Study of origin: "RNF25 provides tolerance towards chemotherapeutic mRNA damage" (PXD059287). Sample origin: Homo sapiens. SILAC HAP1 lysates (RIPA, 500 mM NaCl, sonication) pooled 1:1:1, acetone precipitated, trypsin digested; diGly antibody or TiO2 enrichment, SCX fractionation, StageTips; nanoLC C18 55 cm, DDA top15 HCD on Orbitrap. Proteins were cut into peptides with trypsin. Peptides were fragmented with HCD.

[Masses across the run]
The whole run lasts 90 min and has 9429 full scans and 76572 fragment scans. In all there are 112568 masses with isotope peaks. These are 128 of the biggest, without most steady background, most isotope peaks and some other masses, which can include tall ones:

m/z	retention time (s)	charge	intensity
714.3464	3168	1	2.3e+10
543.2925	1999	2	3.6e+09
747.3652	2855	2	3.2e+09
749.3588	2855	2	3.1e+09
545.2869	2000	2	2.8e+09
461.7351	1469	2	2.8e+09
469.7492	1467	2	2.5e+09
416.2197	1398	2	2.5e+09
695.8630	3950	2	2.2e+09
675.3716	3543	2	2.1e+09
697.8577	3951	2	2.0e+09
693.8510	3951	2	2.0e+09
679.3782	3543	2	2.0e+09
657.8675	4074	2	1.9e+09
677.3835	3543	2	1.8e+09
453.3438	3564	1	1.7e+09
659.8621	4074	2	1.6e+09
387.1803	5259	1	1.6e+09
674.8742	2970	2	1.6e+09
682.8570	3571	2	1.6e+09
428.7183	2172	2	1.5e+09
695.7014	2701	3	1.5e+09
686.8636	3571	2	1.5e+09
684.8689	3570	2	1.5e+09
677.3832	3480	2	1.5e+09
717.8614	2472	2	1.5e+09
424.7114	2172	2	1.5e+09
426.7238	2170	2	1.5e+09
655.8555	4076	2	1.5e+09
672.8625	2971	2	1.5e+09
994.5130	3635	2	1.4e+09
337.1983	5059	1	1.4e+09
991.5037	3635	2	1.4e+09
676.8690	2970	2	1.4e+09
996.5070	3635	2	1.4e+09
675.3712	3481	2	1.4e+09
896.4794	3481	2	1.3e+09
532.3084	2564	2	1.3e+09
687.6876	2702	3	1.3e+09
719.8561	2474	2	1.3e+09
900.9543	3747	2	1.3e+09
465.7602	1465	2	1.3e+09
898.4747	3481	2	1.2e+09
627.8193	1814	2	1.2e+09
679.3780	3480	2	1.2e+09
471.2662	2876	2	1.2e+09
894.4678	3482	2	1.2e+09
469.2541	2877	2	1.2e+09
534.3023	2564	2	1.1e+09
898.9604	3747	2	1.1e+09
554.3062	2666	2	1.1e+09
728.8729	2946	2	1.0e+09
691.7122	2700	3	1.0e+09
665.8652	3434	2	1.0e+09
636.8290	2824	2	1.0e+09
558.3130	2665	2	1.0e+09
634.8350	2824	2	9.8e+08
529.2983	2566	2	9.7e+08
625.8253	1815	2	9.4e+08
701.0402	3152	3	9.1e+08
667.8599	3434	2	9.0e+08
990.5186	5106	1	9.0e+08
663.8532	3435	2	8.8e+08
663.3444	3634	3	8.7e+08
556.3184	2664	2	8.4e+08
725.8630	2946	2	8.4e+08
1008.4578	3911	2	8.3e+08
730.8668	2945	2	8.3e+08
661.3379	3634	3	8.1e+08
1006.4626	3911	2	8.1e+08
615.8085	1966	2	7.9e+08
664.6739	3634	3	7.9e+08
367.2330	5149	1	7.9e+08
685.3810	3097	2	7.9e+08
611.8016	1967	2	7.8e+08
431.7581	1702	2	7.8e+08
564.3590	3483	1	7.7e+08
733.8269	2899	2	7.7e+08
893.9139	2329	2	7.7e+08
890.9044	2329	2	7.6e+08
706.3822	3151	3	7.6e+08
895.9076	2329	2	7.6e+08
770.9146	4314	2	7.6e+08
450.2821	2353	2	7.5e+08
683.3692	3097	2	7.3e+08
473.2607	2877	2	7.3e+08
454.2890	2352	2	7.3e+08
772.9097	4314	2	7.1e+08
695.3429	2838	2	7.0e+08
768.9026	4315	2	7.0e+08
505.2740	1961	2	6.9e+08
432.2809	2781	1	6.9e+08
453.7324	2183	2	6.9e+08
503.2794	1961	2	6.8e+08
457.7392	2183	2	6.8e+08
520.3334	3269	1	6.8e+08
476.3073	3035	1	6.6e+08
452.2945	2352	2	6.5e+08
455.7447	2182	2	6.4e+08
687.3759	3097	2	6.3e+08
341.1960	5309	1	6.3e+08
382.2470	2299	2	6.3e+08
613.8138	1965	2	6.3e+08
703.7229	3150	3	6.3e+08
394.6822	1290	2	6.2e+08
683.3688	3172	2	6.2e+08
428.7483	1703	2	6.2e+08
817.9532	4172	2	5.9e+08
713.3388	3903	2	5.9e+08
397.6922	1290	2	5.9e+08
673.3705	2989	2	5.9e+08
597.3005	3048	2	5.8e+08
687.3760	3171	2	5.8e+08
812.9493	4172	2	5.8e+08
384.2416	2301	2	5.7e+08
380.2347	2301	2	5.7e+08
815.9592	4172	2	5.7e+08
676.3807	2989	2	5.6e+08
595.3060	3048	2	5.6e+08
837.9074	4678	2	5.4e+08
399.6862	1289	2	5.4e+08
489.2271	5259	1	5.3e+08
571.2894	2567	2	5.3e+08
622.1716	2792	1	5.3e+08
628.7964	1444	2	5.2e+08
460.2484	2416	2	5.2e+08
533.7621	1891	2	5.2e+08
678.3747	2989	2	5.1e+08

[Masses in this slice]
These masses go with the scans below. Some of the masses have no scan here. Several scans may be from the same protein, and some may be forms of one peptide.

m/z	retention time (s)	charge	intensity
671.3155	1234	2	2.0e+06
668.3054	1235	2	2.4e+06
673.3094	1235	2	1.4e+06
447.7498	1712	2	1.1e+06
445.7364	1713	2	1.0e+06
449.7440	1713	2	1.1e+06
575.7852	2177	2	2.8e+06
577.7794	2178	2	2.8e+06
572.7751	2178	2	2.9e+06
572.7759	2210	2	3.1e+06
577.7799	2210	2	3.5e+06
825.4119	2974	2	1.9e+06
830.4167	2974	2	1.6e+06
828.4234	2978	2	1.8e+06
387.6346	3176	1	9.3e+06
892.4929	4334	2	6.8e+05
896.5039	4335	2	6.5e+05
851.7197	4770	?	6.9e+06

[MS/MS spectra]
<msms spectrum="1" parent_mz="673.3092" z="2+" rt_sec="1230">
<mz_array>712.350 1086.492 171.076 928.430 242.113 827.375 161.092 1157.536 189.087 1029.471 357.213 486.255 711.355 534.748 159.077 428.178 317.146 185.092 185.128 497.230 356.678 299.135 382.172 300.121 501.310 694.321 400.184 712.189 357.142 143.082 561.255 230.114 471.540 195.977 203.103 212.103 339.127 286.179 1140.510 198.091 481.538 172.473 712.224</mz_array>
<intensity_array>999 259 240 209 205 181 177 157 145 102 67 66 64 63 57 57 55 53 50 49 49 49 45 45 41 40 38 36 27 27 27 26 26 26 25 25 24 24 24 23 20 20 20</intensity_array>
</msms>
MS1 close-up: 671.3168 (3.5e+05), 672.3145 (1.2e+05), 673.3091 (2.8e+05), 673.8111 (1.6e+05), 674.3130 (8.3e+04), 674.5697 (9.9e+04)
Sequences that fit:
#1 TSAGTTDPEEATR[+10.0083] [99%]
Peak annotations:
159.077 internal SA
161.092 a2
171.076 b2-H2O
185.092 internal TT-H2O
185.128 y1
189.087 b2
203.103 internal TT
212.103 internal AGT-H2O
230.114 internal AGT
242.113 b3-H2O
286.179 y2
299.135 b4-H2O
317.146 b4
356.678 y6^2+
357.213 y3
400.184 b5-H2O
486.255 y4
534.748 y10-H2O^2+
712.350 y6
827.375 y7
928.430 y8
1029.471 y9
1086.492 y10
1140.510 y11-NH3
1157.536 y11

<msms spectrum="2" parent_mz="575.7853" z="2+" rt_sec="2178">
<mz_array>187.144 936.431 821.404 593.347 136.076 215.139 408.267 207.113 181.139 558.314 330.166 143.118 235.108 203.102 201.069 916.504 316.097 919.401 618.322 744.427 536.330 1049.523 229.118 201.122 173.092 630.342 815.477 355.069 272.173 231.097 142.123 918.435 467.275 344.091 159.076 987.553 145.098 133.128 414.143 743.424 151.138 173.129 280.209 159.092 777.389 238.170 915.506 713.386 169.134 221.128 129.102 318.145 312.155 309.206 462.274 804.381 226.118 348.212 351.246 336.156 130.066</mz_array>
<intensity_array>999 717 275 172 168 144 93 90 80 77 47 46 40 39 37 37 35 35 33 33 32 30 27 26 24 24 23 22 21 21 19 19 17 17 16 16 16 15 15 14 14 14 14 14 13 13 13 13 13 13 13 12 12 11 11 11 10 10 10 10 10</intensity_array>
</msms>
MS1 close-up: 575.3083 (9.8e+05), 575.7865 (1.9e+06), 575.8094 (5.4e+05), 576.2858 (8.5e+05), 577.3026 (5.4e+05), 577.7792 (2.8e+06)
Sequences that fit:
#1 TLDC[+125.0477]GQGAVR[+6.0201] [90%]
Peak annotations:
181.139 y1
187.144 a2
201.122 internal LD-CO
215.139 b2
229.118 internal LD
280.209 y2
312.155 b3-H2O
316.097 internal DC[+125.0477]-CO
330.166 b3
344.091 internal DC[+125.0477]
351.246 y3
408.267 y4
414.143 internal C[+125.0477]GQ
536.330 y5
593.347 y6
804.381 y7-NH3
821.404 y7
919.401 y8-NH3
936.431 y8
1049.523 y9

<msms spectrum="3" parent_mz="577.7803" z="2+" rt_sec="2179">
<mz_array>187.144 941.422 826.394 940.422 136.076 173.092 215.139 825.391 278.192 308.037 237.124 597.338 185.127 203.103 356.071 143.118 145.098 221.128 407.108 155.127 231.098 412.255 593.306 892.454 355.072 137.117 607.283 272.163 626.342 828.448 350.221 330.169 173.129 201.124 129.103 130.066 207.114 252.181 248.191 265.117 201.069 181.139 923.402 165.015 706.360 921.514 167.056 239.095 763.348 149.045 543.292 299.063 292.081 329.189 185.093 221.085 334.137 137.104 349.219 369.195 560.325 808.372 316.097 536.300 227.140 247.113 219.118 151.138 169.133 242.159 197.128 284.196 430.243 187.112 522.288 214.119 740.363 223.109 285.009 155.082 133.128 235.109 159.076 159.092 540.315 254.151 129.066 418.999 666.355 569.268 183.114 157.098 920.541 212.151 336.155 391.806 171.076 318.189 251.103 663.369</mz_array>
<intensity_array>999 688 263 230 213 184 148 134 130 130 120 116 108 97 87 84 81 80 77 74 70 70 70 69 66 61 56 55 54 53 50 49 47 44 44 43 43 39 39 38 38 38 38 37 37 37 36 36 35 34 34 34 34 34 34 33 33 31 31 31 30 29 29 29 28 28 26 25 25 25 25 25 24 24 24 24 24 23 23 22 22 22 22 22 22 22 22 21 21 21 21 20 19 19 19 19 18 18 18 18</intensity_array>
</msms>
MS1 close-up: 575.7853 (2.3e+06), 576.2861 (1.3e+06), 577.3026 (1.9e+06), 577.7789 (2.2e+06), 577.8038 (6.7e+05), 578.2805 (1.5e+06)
Against scan 2, this peptide measures about 3.99 Da heavier. The peaks in common include scan 2's b2 and b3. Shifted by that mass: scan 2's y1 to 185.127, y2 to 284.196, y4 to 412.255, y5 to 540.315, y6 to 597.338.
Sequences that fit:
#1 TLDC[+125.0477]GQGAVR[+10.0083] [90%]
Peak annotations:
185.127 y1
187.144 a2
197.128 b2-H2O
215.139 b2
284.196 y2
330.169 b3
412.255 y4
540.315 y5
569.268 precursor-NH3^2+
597.338 y6
808.372 y7-NH3
825.391 y7
923.402 y8-NH3
940.422 y8

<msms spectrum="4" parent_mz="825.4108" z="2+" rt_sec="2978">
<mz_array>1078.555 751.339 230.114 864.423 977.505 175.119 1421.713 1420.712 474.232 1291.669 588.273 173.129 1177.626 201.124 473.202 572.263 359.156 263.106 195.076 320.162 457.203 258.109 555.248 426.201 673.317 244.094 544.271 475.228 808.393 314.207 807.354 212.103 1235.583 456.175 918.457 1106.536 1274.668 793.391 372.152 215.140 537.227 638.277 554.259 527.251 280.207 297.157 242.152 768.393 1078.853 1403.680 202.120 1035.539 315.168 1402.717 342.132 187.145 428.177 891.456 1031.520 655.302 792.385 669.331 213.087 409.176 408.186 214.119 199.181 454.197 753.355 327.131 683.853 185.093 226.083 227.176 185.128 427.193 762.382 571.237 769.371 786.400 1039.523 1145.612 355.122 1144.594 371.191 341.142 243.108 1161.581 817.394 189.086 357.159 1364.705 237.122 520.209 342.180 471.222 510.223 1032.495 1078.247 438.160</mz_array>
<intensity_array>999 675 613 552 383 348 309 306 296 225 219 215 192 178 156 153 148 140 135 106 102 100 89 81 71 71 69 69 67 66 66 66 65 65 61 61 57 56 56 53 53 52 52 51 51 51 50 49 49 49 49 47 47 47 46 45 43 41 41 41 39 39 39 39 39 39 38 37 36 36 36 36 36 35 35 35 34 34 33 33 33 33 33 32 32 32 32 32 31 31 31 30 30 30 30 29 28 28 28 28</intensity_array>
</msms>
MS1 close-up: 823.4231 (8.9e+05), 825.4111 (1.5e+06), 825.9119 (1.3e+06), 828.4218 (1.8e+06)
Sequences that fit:
#1 TQENVTLIYNPSDR [99%]
Peak annotations:
173.129 internal VT-CO
175.119 y1
185.093 internal PS
187.145 internal TL-CO
199.181 internal LI-CO
201.124 internal VT
202.120 a2
212.103 b2-H2O
213.087 b2-NH3
214.119 internal NV
215.140 internal TL
226.083 internal EN-H2O
227.176 internal LI
230.114 b2
244.094 internal EN
258.109 internal QE
297.157 internal NVT-H2O
314.207 internal VTL
315.168 internal NVT
342.132 b3-NH3
359.156 b3
372.152 internal QEN
456.175 b4-NH3
457.203 y4-NH3
471.222 internal QENV
473.202 b4
474.232 y4
544.271 a5
554.259 b5-H2O
555.248 b5-NH3
572.263 b5
588.273 y5
655.302 b6-H2O
673.317 b6
751.339 y6
768.393 b7-H2O
769.371 b7-NH3
786.400 b7
864.423 y7
977.505 y8
1078.555 y9
1177.626 y10
1291.669 y11
1403.680 y12-NH3
1420.712 y12
1421.713 y12 13C

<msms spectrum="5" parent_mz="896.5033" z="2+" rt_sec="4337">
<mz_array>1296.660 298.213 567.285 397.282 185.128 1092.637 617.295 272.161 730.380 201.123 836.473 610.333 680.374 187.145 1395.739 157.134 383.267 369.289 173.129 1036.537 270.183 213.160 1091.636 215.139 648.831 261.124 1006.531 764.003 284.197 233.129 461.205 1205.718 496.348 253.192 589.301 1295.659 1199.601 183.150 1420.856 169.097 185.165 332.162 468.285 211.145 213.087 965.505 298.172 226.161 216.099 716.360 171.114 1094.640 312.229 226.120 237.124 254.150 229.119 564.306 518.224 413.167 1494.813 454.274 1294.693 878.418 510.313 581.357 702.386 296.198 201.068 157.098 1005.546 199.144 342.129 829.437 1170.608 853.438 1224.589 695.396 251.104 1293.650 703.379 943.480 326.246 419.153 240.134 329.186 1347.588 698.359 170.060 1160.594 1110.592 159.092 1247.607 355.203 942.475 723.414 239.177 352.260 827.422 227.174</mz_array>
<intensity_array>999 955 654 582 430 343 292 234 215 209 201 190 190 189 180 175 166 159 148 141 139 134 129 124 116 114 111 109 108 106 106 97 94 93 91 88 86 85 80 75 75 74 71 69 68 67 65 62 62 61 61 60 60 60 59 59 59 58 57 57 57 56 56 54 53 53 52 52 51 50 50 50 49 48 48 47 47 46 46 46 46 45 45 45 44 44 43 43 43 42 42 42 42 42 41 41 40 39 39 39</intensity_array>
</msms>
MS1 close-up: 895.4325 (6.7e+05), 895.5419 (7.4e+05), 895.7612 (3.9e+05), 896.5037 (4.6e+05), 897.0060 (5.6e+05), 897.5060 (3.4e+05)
Sequences that fit:
#1 ALIVVPYAEGVIPDEAK[+8.0142] [99%]
Peak annotations:
157.098 internal GV
157.134 a2
183.150 internal IP-CO
185.128 b2
185.165 internal IV-CO
199.144 internal VV
211.145 internal IP
213.087 internal PD
213.160 internal IV
226.161 y2
227.174 internal LI
233.129 internal PY-CO
261.124 internal PY
270.183 internal GVI
296.198 internal VVP
298.213 b3
312.229 internal IVV
326.246 internal LIV
332.162 internal PYA
342.129 internal PDE
355.203 y3
369.289 a4
397.282 b4
413.167 internal PDEA
461.205 internal PYAE
496.348 b5
518.224 internal PYAEG
567.285 y5
617.295 internal PYAEGV
648.831 y12^2+
680.374 y6
698.359 y13^2+
836.473 y8
965.505 y9
1036.537 y10
1094.640 b11-H2O
1199.601 y11
1296.660 y12
1395.739 y13
1494.813 y14

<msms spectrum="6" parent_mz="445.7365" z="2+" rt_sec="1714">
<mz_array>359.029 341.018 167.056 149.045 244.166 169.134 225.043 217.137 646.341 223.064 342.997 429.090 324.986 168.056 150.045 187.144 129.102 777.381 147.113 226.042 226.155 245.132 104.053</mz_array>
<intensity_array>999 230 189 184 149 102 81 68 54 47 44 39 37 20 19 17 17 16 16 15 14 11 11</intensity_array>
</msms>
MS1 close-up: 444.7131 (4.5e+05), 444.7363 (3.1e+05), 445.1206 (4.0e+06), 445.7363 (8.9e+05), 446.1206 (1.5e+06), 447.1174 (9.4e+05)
Sequences that fit:
#1 LMSTVDPK [90%]
Peak annotations:
104.053 imm. M
129.102 y1-H2O
147.113 y1
217.137 a2
226.155 y2-H2O
244.166 y2
245.132 b2
646.341 y6
777.381 y7

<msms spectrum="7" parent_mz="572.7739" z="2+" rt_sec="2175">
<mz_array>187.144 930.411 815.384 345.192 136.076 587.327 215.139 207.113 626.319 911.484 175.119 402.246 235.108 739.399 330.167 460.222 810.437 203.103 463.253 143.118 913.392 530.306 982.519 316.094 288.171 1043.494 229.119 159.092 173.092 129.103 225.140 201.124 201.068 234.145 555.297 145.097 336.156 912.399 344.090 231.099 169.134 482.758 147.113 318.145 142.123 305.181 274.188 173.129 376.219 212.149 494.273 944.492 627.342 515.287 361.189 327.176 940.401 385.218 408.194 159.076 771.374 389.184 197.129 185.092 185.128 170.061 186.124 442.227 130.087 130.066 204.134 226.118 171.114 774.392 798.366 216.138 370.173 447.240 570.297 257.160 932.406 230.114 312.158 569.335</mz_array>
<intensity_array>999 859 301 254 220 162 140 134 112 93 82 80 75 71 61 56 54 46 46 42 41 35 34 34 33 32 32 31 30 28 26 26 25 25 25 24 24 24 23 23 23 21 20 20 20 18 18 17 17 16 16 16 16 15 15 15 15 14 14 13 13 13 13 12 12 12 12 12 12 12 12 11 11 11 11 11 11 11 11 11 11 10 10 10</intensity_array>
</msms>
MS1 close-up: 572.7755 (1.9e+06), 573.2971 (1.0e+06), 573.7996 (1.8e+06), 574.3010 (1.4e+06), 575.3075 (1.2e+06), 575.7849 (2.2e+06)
Compared with scan 2, the neutral mass is about 6.02 Da lighter. The peaks in common include that scan's b2 and b3. Shifted by that mass: scan 2's y1 to 175.119, y2 to 274.188, y4 to 402.246, y5 to 530.306, y6 to 587.327.
Sequences that fit:
#1 TLDC[+125.0477]GQGAVR [90%]
Peak annotations:
143.118 internal AV-CO
171.114 internal AV
175.119 y1
187.144 a2
197.129 b2-H2O
201.124 internal LD-CO
215.139 b2
229.119 internal LD
257.160 y2-NH3
274.188 y2
312.158 b3-H2O
316.094 internal DC[+125.0477]-CO
330.167 b3
344.090 internal DC[+125.0477]
385.218 y4-NH3
402.246 y4
408.194 y7^2+
530.306 y5
570.297 y6-NH3
587.327 y6
815.384 y7
912.399 y8-H2O
913.392 y8-NH3
930.411 y8
1043.494 y9

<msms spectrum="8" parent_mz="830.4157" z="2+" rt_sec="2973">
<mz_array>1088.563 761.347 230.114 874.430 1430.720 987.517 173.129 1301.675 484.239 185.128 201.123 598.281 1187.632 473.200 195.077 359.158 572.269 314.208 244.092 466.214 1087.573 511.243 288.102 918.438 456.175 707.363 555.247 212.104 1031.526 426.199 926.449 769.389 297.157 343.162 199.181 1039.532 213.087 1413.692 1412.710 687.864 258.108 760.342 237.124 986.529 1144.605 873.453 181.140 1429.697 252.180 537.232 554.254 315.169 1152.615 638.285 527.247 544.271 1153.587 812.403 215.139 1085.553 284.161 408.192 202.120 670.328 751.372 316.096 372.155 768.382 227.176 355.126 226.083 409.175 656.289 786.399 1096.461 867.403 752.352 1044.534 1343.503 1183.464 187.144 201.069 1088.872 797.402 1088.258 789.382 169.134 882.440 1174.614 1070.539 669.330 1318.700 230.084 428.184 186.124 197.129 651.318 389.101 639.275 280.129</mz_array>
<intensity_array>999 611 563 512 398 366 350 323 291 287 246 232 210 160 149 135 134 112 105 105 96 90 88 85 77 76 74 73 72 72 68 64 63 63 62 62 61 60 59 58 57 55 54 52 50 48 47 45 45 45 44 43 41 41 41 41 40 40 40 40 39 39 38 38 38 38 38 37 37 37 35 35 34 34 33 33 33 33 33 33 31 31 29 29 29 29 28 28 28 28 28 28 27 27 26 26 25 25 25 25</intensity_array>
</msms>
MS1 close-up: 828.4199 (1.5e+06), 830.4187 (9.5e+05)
Relative to scan 4, the neutral mass is about 10.01 Da heavier. The peaks in common include scan 4's b2, b3, b4, b5 and b7. Shifted by that mass: that scan's y1 to 185.128, y4 to 484.239, y5 to 598.281, y6 to 761.347, y7 to 874.430.
Sequences that fit:
#1 TQENVTLIYNPSDR[+10.0083] [99%]
Peak annotations:
173.129 internal VT-CO
185.128 y1
187.144 internal TL-CO
197.129 internal TL-H2O
199.181 internal LI-CO
201.123 internal VT
202.120 a2
212.104 b2-H2O
213.087 b2-NH3
215.139 internal TL
226.083 internal EN-H2O
227.176 internal LI
230.114 b2
244.092 internal EN
258.108 internal QE
297.157 internal NVT-H2O
314.208 internal VTL
315.169 internal NVT
343.162 internal ENV
359.158 b3
372.155 internal QEN
456.175 b4-NH3
473.200 b4
484.239 y4
544.271 a5
554.254 b5-H2O
555.247 b5-NH3
572.269 b5
598.281 y5
656.289 b6-NH3
761.347 y6
786.399 b7
874.430 y7
987.517 y8
1044.534 b9-H2O
1088.563 y9
1187.632 y10
1301.675 y11
1412.710 y12-H2O
1413.692 y12-NH3
1430.720 y12

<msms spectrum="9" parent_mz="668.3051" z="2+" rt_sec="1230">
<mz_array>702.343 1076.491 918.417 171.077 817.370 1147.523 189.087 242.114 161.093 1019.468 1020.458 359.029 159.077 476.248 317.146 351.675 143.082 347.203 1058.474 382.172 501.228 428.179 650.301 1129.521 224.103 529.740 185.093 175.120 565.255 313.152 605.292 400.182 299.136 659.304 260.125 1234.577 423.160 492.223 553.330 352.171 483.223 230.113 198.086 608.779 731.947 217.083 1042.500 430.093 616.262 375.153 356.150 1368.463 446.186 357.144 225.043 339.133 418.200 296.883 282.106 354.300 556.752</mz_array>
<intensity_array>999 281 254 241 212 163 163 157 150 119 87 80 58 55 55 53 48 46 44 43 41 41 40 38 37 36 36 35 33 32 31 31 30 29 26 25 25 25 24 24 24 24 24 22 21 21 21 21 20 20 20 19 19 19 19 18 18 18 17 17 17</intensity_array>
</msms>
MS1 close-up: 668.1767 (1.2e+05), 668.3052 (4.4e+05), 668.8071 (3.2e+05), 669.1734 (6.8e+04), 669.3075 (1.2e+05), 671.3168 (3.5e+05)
Relative to scan 1, this peptide measures about 10.01 Da lighter. Shared peaks include that scan's b2 and b4. Shifted by that mass, divided by the ion's charge: scan 1's y1 to 175.120, y3 to 347.203, y4 to 476.248, y6 to 702.343, y6^2+ to 351.675.
Sequences that fit:
#1 TSAGTTDPEEATR [99%]
Peak annotations:
159.077 internal SA
161.093 a2
171.077 b2-H2O
175.120 y1
189.087 b2
217.083 internal TD
230.113 internal AGT
242.114 b3-H2O
260.125 b3
299.136 b4-H2O
317.146 b4
347.203 y3
351.675 y6^2+
375.153 internal GTTD
400.182 b5-H2O
418.200 b5
476.248 y4
501.228 b6-H2O
529.740 y10-H2O^2+
565.255 y11-H2O^2+
605.292 y5
608.779 y12-H2O^2+
616.262 b7-H2O
659.304 precursor-H2O^2+
702.343 y6
817.370 y7
918.417 y8
1019.468 y9
1058.474 y10-H2O
1076.491 y10
1129.521 y11-H2O
1147.523 y11
1234.577 y12

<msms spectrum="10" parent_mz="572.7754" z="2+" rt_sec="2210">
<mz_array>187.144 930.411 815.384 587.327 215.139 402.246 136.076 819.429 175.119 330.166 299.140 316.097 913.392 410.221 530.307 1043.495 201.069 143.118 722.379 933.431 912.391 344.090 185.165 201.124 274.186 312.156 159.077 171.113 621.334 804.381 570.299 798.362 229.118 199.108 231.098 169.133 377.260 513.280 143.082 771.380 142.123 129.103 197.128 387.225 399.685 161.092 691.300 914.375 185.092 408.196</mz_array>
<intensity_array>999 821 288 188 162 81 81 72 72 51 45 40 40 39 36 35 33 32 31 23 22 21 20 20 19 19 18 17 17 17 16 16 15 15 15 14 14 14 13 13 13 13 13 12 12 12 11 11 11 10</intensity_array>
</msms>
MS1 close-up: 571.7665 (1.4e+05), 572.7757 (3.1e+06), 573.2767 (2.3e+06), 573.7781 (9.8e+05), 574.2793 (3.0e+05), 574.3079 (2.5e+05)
The same precursor as scan 7. Recurring here: scan 7's y2, y4, y5, y6, y7, y7^2+, y8 and y9.
Sequences that fit:
#1 TLDC[+125.0477]GQGAVR [90%]
Peak annotations:
143.118 internal AV-CO
171.113 internal AV
175.119 y1
187.144 a2
197.128 b2-H2O
201.124 internal LD-CO
215.139 b2
229.118 internal LD
274.186 y2
312.156 b3-H2O
316.097 internal DC[+125.0477]-CO
330.166 b3
344.090 internal DC[+125.0477]
399.685 y7-NH3^2+
402.246 y4
408.196 y7^2+
513.280 y5-NH3
530.307 y5
570.299 y6-NH3
587.327 y6
798.362 y7-NH3
815.384 y7
913.392 y8-NH3
930.411 y8
1043.495 y9

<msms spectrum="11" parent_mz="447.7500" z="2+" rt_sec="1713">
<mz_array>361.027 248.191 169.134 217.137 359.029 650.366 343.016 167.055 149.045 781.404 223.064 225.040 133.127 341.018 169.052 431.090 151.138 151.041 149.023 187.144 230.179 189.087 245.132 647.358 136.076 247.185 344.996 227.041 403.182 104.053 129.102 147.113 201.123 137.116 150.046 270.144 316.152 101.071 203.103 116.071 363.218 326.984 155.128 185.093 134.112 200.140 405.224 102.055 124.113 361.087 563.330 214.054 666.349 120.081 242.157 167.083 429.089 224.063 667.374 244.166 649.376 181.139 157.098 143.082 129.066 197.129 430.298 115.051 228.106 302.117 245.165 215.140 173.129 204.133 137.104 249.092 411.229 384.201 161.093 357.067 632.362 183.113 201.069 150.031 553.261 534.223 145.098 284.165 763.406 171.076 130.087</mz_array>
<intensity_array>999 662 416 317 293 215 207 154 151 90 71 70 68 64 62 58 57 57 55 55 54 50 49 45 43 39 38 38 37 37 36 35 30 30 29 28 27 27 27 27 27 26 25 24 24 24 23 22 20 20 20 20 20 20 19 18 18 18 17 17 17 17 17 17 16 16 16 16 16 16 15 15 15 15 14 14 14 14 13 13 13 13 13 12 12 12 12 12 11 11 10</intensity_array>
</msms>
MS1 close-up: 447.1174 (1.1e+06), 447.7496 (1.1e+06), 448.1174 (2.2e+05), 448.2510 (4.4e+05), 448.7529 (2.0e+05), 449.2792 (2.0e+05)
Against scan 6, the neutral mass is about 4.03 Da heavier. Recurring here: scan 6's b2. Moved by the same mass: scan 6's y1 to 151.138, y2 to 248.191, y6 to 650.366, y7 to 781.404.
Sequences that fit:
#1 LMSTVDPK[+4.0251] [99%]
Peak annotations:
104.053 imm. M
133.127 y1-H2O
134.112 y1-NH3
151.138 y1
217.137 a2
230.179 y2-H2O
245.132 b2
248.191 y2
316.152 internal TVD
363.218 y3
403.182 internal STVD
563.330 y5
632.362 y6-H2O
650.366 y6
781.404 y7

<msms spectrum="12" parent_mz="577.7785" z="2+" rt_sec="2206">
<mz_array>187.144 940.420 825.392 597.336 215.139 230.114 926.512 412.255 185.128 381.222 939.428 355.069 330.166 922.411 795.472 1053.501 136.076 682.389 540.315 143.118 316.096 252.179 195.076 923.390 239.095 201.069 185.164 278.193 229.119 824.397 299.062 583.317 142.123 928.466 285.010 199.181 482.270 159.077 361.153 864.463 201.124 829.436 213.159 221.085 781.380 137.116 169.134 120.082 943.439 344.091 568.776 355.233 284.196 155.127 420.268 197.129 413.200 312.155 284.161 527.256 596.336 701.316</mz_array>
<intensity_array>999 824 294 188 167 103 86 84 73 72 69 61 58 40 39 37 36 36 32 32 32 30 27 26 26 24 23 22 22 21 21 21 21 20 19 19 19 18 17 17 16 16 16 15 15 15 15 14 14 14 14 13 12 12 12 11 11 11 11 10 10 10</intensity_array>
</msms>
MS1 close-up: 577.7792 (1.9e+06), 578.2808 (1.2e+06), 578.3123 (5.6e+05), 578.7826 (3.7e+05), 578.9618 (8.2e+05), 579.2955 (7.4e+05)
Same precursor as scan 3 and at about the same time. Recurring here: that scan's b3, y1, y2, y4, y5, y6, y7 and y8.
Sequences that fit:
#1 TLDC[+125.0477]GQGAVR[+10.0083] [90%]
Peak annotations:
185.128 y1
187.144 a2
197.129 b2-H2O
201.124 internal LD-CO
215.139 b2
229.119 internal LD
284.196 y2
312.155 b3-H2O
316.096 internal DC[+125.0477]-CO
330.166 b3
344.091 internal DC[+125.0477]
355.233 y3
412.255 y4
413.200 y7^2+
527.256 y9^2+
540.315 y5
568.776 precursor-H2O^2+
597.336 y6
825.392 y7
922.411 y8-H2O
923.390 y8-NH3
940.420 y8
1053.501 y9

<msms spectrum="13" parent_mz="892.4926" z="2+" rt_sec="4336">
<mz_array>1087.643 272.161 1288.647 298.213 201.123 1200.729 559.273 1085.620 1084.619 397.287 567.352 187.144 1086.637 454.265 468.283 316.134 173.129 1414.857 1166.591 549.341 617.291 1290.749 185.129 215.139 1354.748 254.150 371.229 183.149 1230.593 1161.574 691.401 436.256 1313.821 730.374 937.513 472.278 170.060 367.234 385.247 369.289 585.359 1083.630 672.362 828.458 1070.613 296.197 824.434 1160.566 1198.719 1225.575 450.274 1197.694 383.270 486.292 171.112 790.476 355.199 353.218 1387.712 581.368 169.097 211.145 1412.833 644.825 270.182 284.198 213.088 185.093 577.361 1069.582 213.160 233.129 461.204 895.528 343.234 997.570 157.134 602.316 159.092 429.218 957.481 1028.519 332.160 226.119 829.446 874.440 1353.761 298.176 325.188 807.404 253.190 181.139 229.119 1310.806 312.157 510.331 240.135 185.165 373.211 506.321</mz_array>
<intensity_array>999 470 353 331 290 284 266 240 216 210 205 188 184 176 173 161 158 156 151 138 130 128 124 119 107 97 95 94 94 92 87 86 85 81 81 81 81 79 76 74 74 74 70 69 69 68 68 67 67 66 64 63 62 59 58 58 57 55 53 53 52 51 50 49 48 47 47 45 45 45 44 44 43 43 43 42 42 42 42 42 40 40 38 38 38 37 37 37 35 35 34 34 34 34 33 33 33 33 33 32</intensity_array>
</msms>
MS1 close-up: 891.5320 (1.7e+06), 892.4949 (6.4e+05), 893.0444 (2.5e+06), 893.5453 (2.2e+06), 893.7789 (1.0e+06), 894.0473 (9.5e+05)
Against scan 5, the neutral mass is about 8.02 Da lighter. Recurring here: scan 5's b2, b3 and b4. Shifted by that mass: that scan's y5 to 559.273, y6 to 672.362, y8 to 828.458, y9 to 957.481, y10 to 1028.519.
Sequences that fit:
#1 ALIVVPYAEGVIPDEAK [99%]
Peak annotations:
157.134 a2
185.129 b2
201.123 y2-NH3
298.213 b3
369.289 a4
397.287 b4
559.273 y5
644.825 y12^2+
672.362 y6
828.458 y8
957.481 y9
1028.519 y10
1288.647 y12
1387.712 y13
Further peaks fit a co-eluting peptide: TVAVTIIPSIVNANQIK [z=2] - b3 272.161, b4 371.229, b5 472.278, b6 585.359

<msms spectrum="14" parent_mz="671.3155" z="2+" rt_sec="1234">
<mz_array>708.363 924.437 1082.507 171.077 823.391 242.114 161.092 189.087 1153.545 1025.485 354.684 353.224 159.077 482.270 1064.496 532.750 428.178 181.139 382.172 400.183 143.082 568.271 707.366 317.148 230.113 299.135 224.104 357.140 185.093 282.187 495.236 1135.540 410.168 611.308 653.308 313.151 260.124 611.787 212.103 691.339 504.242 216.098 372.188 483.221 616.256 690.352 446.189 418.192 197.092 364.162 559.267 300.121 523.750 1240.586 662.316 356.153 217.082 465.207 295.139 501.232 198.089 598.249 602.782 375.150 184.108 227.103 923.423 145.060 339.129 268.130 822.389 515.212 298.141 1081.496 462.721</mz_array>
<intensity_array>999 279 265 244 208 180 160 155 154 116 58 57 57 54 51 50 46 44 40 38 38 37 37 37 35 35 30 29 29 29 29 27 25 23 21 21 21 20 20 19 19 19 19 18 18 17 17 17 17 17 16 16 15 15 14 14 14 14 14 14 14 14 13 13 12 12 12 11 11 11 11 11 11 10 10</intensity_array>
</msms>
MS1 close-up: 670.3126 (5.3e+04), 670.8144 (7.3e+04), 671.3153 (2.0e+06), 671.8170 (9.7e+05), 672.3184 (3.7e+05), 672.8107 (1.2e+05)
Relative to scan 9, the neutral mass is about 6.02 Da heavier. Shared peaks include scan 9's b2, b3, b4 and b5. Shifted by that mass: that scan's y1 to 181.139, y3 to 353.224, y4 to 482.270, y5 to 611.308, y6 to 708.363.
Sequences that fit:
#1 TSAGTTDPEEATR[+6.0201] [99%]
Peak annotations:
159.077 internal SA
161.092 a2
171.077 b2-H2O
181.139 y1
189.087 b2
198.089 internal SAG-H2O
212.103 internal AGT-H2O
216.098 internal SAG
217.082 internal TD
227.103 internal PE
230.113 internal AGT
242.114 b3-H2O
260.124 b3
282.187 y2
299.135 b4-H2O
317.148 b4
353.224 y3
354.684 y6^2+
375.150 internal GTTD
400.183 b5-H2O
418.192 b5
462.721 y8^2+
482.270 y4
501.232 b6-H2O
504.242 y9-H2O^2+
532.750 y10-H2O^2+
568.271 y11-H2O^2+
611.308 y5
611.787 y12-H2O^2+
616.256 b7-H2O
662.316 precursor-H2O^2+
690.352 y6-H2O
691.339 y6-NH3
708.363 y6
823.391 y7
924.437 y8
1025.485 y9
1064.496 y10-H2O
1082.507 y10
1135.540 y11-H2O
1153.545 y11
1240.586 y12

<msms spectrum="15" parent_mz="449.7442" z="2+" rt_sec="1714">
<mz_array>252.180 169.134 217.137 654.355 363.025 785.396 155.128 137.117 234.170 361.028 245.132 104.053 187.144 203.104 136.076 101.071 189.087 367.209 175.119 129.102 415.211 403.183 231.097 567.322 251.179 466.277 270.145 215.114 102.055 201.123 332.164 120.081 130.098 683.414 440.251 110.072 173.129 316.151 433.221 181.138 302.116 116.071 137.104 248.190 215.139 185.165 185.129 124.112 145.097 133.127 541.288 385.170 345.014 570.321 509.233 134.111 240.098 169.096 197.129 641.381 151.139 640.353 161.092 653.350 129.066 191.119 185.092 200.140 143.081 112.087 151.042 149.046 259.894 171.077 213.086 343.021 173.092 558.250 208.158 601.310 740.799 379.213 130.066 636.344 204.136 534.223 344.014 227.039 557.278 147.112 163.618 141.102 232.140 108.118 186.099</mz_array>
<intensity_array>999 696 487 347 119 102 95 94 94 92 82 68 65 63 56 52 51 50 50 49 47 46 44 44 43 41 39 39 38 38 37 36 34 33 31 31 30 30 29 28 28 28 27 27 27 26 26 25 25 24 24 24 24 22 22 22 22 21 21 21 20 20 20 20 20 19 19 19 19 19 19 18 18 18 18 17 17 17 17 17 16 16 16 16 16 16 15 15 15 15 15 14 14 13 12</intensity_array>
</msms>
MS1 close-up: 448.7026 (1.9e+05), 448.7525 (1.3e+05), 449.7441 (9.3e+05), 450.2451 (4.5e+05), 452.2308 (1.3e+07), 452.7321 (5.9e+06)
Against scan 6, this peptide measures about 8.02 Da heavier. Shared peaks include scan 6's b2. Moved by the same mass: scan 6's y1 to 155.128, y2 to 252.180, y6 to 654.355, y7 to 785.396.
Sequences that fit:
#1 LMSTVDPK[+8.0142] [99%]
Peak annotations:
104.053 imm. M
137.117 y1-H2O
155.128 y1
161.092 internal ST-CO
171.077 internal ST-H2O
173.129 internal TV-CO
185.092 internal DP-CO
189.087 internal ST
201.123 internal TV
213.086 internal DP
217.137 a2
234.170 y2-H2O
245.132 b2
252.180 y2
316.151 internal TVD
332.164 b3
367.209 y3
403.183 internal STVD
466.277 y4
567.322 y5
636.344 y6-H2O
654.355 y6
785.396 y7

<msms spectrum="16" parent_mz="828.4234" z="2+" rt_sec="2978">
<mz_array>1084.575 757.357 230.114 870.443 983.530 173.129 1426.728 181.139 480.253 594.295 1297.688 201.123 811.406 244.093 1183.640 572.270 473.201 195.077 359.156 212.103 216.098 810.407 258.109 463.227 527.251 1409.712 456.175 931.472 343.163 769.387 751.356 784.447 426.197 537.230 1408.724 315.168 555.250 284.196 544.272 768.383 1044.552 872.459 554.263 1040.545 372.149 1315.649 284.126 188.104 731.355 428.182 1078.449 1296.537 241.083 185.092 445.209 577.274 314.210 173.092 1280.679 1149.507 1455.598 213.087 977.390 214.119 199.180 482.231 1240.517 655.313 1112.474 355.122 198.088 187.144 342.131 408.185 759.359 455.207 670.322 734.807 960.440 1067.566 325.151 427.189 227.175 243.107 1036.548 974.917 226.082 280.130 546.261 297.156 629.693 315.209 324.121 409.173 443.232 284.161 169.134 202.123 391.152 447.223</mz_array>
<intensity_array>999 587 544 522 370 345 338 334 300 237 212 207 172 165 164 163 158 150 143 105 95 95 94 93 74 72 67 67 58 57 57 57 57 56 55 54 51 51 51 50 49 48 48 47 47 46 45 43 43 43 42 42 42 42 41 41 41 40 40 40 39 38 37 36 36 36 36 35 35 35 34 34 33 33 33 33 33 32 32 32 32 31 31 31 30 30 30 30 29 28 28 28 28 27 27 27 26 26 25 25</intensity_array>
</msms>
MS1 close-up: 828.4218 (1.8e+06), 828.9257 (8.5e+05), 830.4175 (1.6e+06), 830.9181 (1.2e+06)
Compared with scan 4, this peptide measures about 6.03 Da heavier. Recurring here: scan 4's b2, b3, b4 and b5. Shifted by that mass: scan 4's y1 to 181.139, y4 to 480.253, y5 to 594.295, y6 to 757.357, y7 to 870.443.
Sequences that fit:
#1 TQENVTLIYNPSDR[+6.0201] [99%]
Peak annotations:
173.129 internal VT-CO
181.139 y1
185.092 internal PS
199.180 internal LI-CO
201.123 internal VT
212.103 b2-H2O
213.087 b2-NH3
214.119 internal NV
216.098 internal EN-CO
226.082 internal EN-H2O
227.175 internal LI
230.114 b2
244.093 internal EN
258.109 internal QE
297.156 internal NVT-H2O
314.210 internal VTL
315.168 internal NVT
325.151 internal ENV-H2O
342.131 b3-NH3
343.163 internal ENV
359.156 b3
372.149 internal QEN
456.175 b4-NH3
463.227 y4-NH3
473.201 b4
480.253 y4
544.272 a5
554.263 b5-H2O
572.270 b5
577.274 y5-NH3
594.295 y5
757.357 y6
768.383 b7-H2O
870.443 y7
983.530 y8
1084.575 y9
1183.640 y10
1297.688 y11
1408.724 y12-H2O
1409.712 y12-NH3
1426.728 y12

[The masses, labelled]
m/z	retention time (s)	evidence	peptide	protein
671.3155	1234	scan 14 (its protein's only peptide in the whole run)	TSAGTTDPEEATR[+6.0201]	MAP7 (rests on one peptide)
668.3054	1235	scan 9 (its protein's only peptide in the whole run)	TSAGTTDPEEATR	MAP7 (rests on one peptide)
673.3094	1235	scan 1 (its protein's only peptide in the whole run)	TSAGTTDPEEATR[+10.0083]	MAP7 (rests on one peptide)
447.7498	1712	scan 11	LMSTVDPK[+4.0251]	SRSF11
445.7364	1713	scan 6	LMSTVDPK	SRSF11
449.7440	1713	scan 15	LMSTVDPK[+8.0142]	SRSF11
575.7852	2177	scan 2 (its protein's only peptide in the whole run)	TLDC[+125.0477]GQGAVR[+6.0201]	WDR83 (rests on one peptide)
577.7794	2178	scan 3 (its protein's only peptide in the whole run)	TLDC[+125.0477]GQGAVR[+10.0083]	WDR83 (rests on one peptide)
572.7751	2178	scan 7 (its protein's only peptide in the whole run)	TLDC[+125.0477]GQGAVR	WDR83 (rests on one peptide)
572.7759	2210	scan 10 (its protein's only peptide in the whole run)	TLDC[+125.0477]GQGAVR	WDR83 (rests on one peptide)
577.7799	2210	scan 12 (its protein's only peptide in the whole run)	TLDC[+125.0477]GQGAVR[+10.0083]	WDR83 (rests on one peptide)
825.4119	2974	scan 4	TQENVTLIYNPSDR	CEP192
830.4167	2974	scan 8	TQENVTLIYNPSDR[+10.0083]	CEP192
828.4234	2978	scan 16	TQENVTLIYNPSDR[+6.0201]	CEP192
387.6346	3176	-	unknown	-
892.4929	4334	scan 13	ALIVVPYAEGVIPDEAK	SRSF11
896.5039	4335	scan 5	ALIVVPYAEGVIPDEAK[+8.0142]	SRSF11
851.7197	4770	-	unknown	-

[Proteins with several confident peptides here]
- Scans 5, 6, 11, 13 and 15: 2 peptides of Serine/arginine-rich splicing factor 11 (SRSF11, Q05519). These scans cover residues 104-120 and 190-197 of its 484 residues.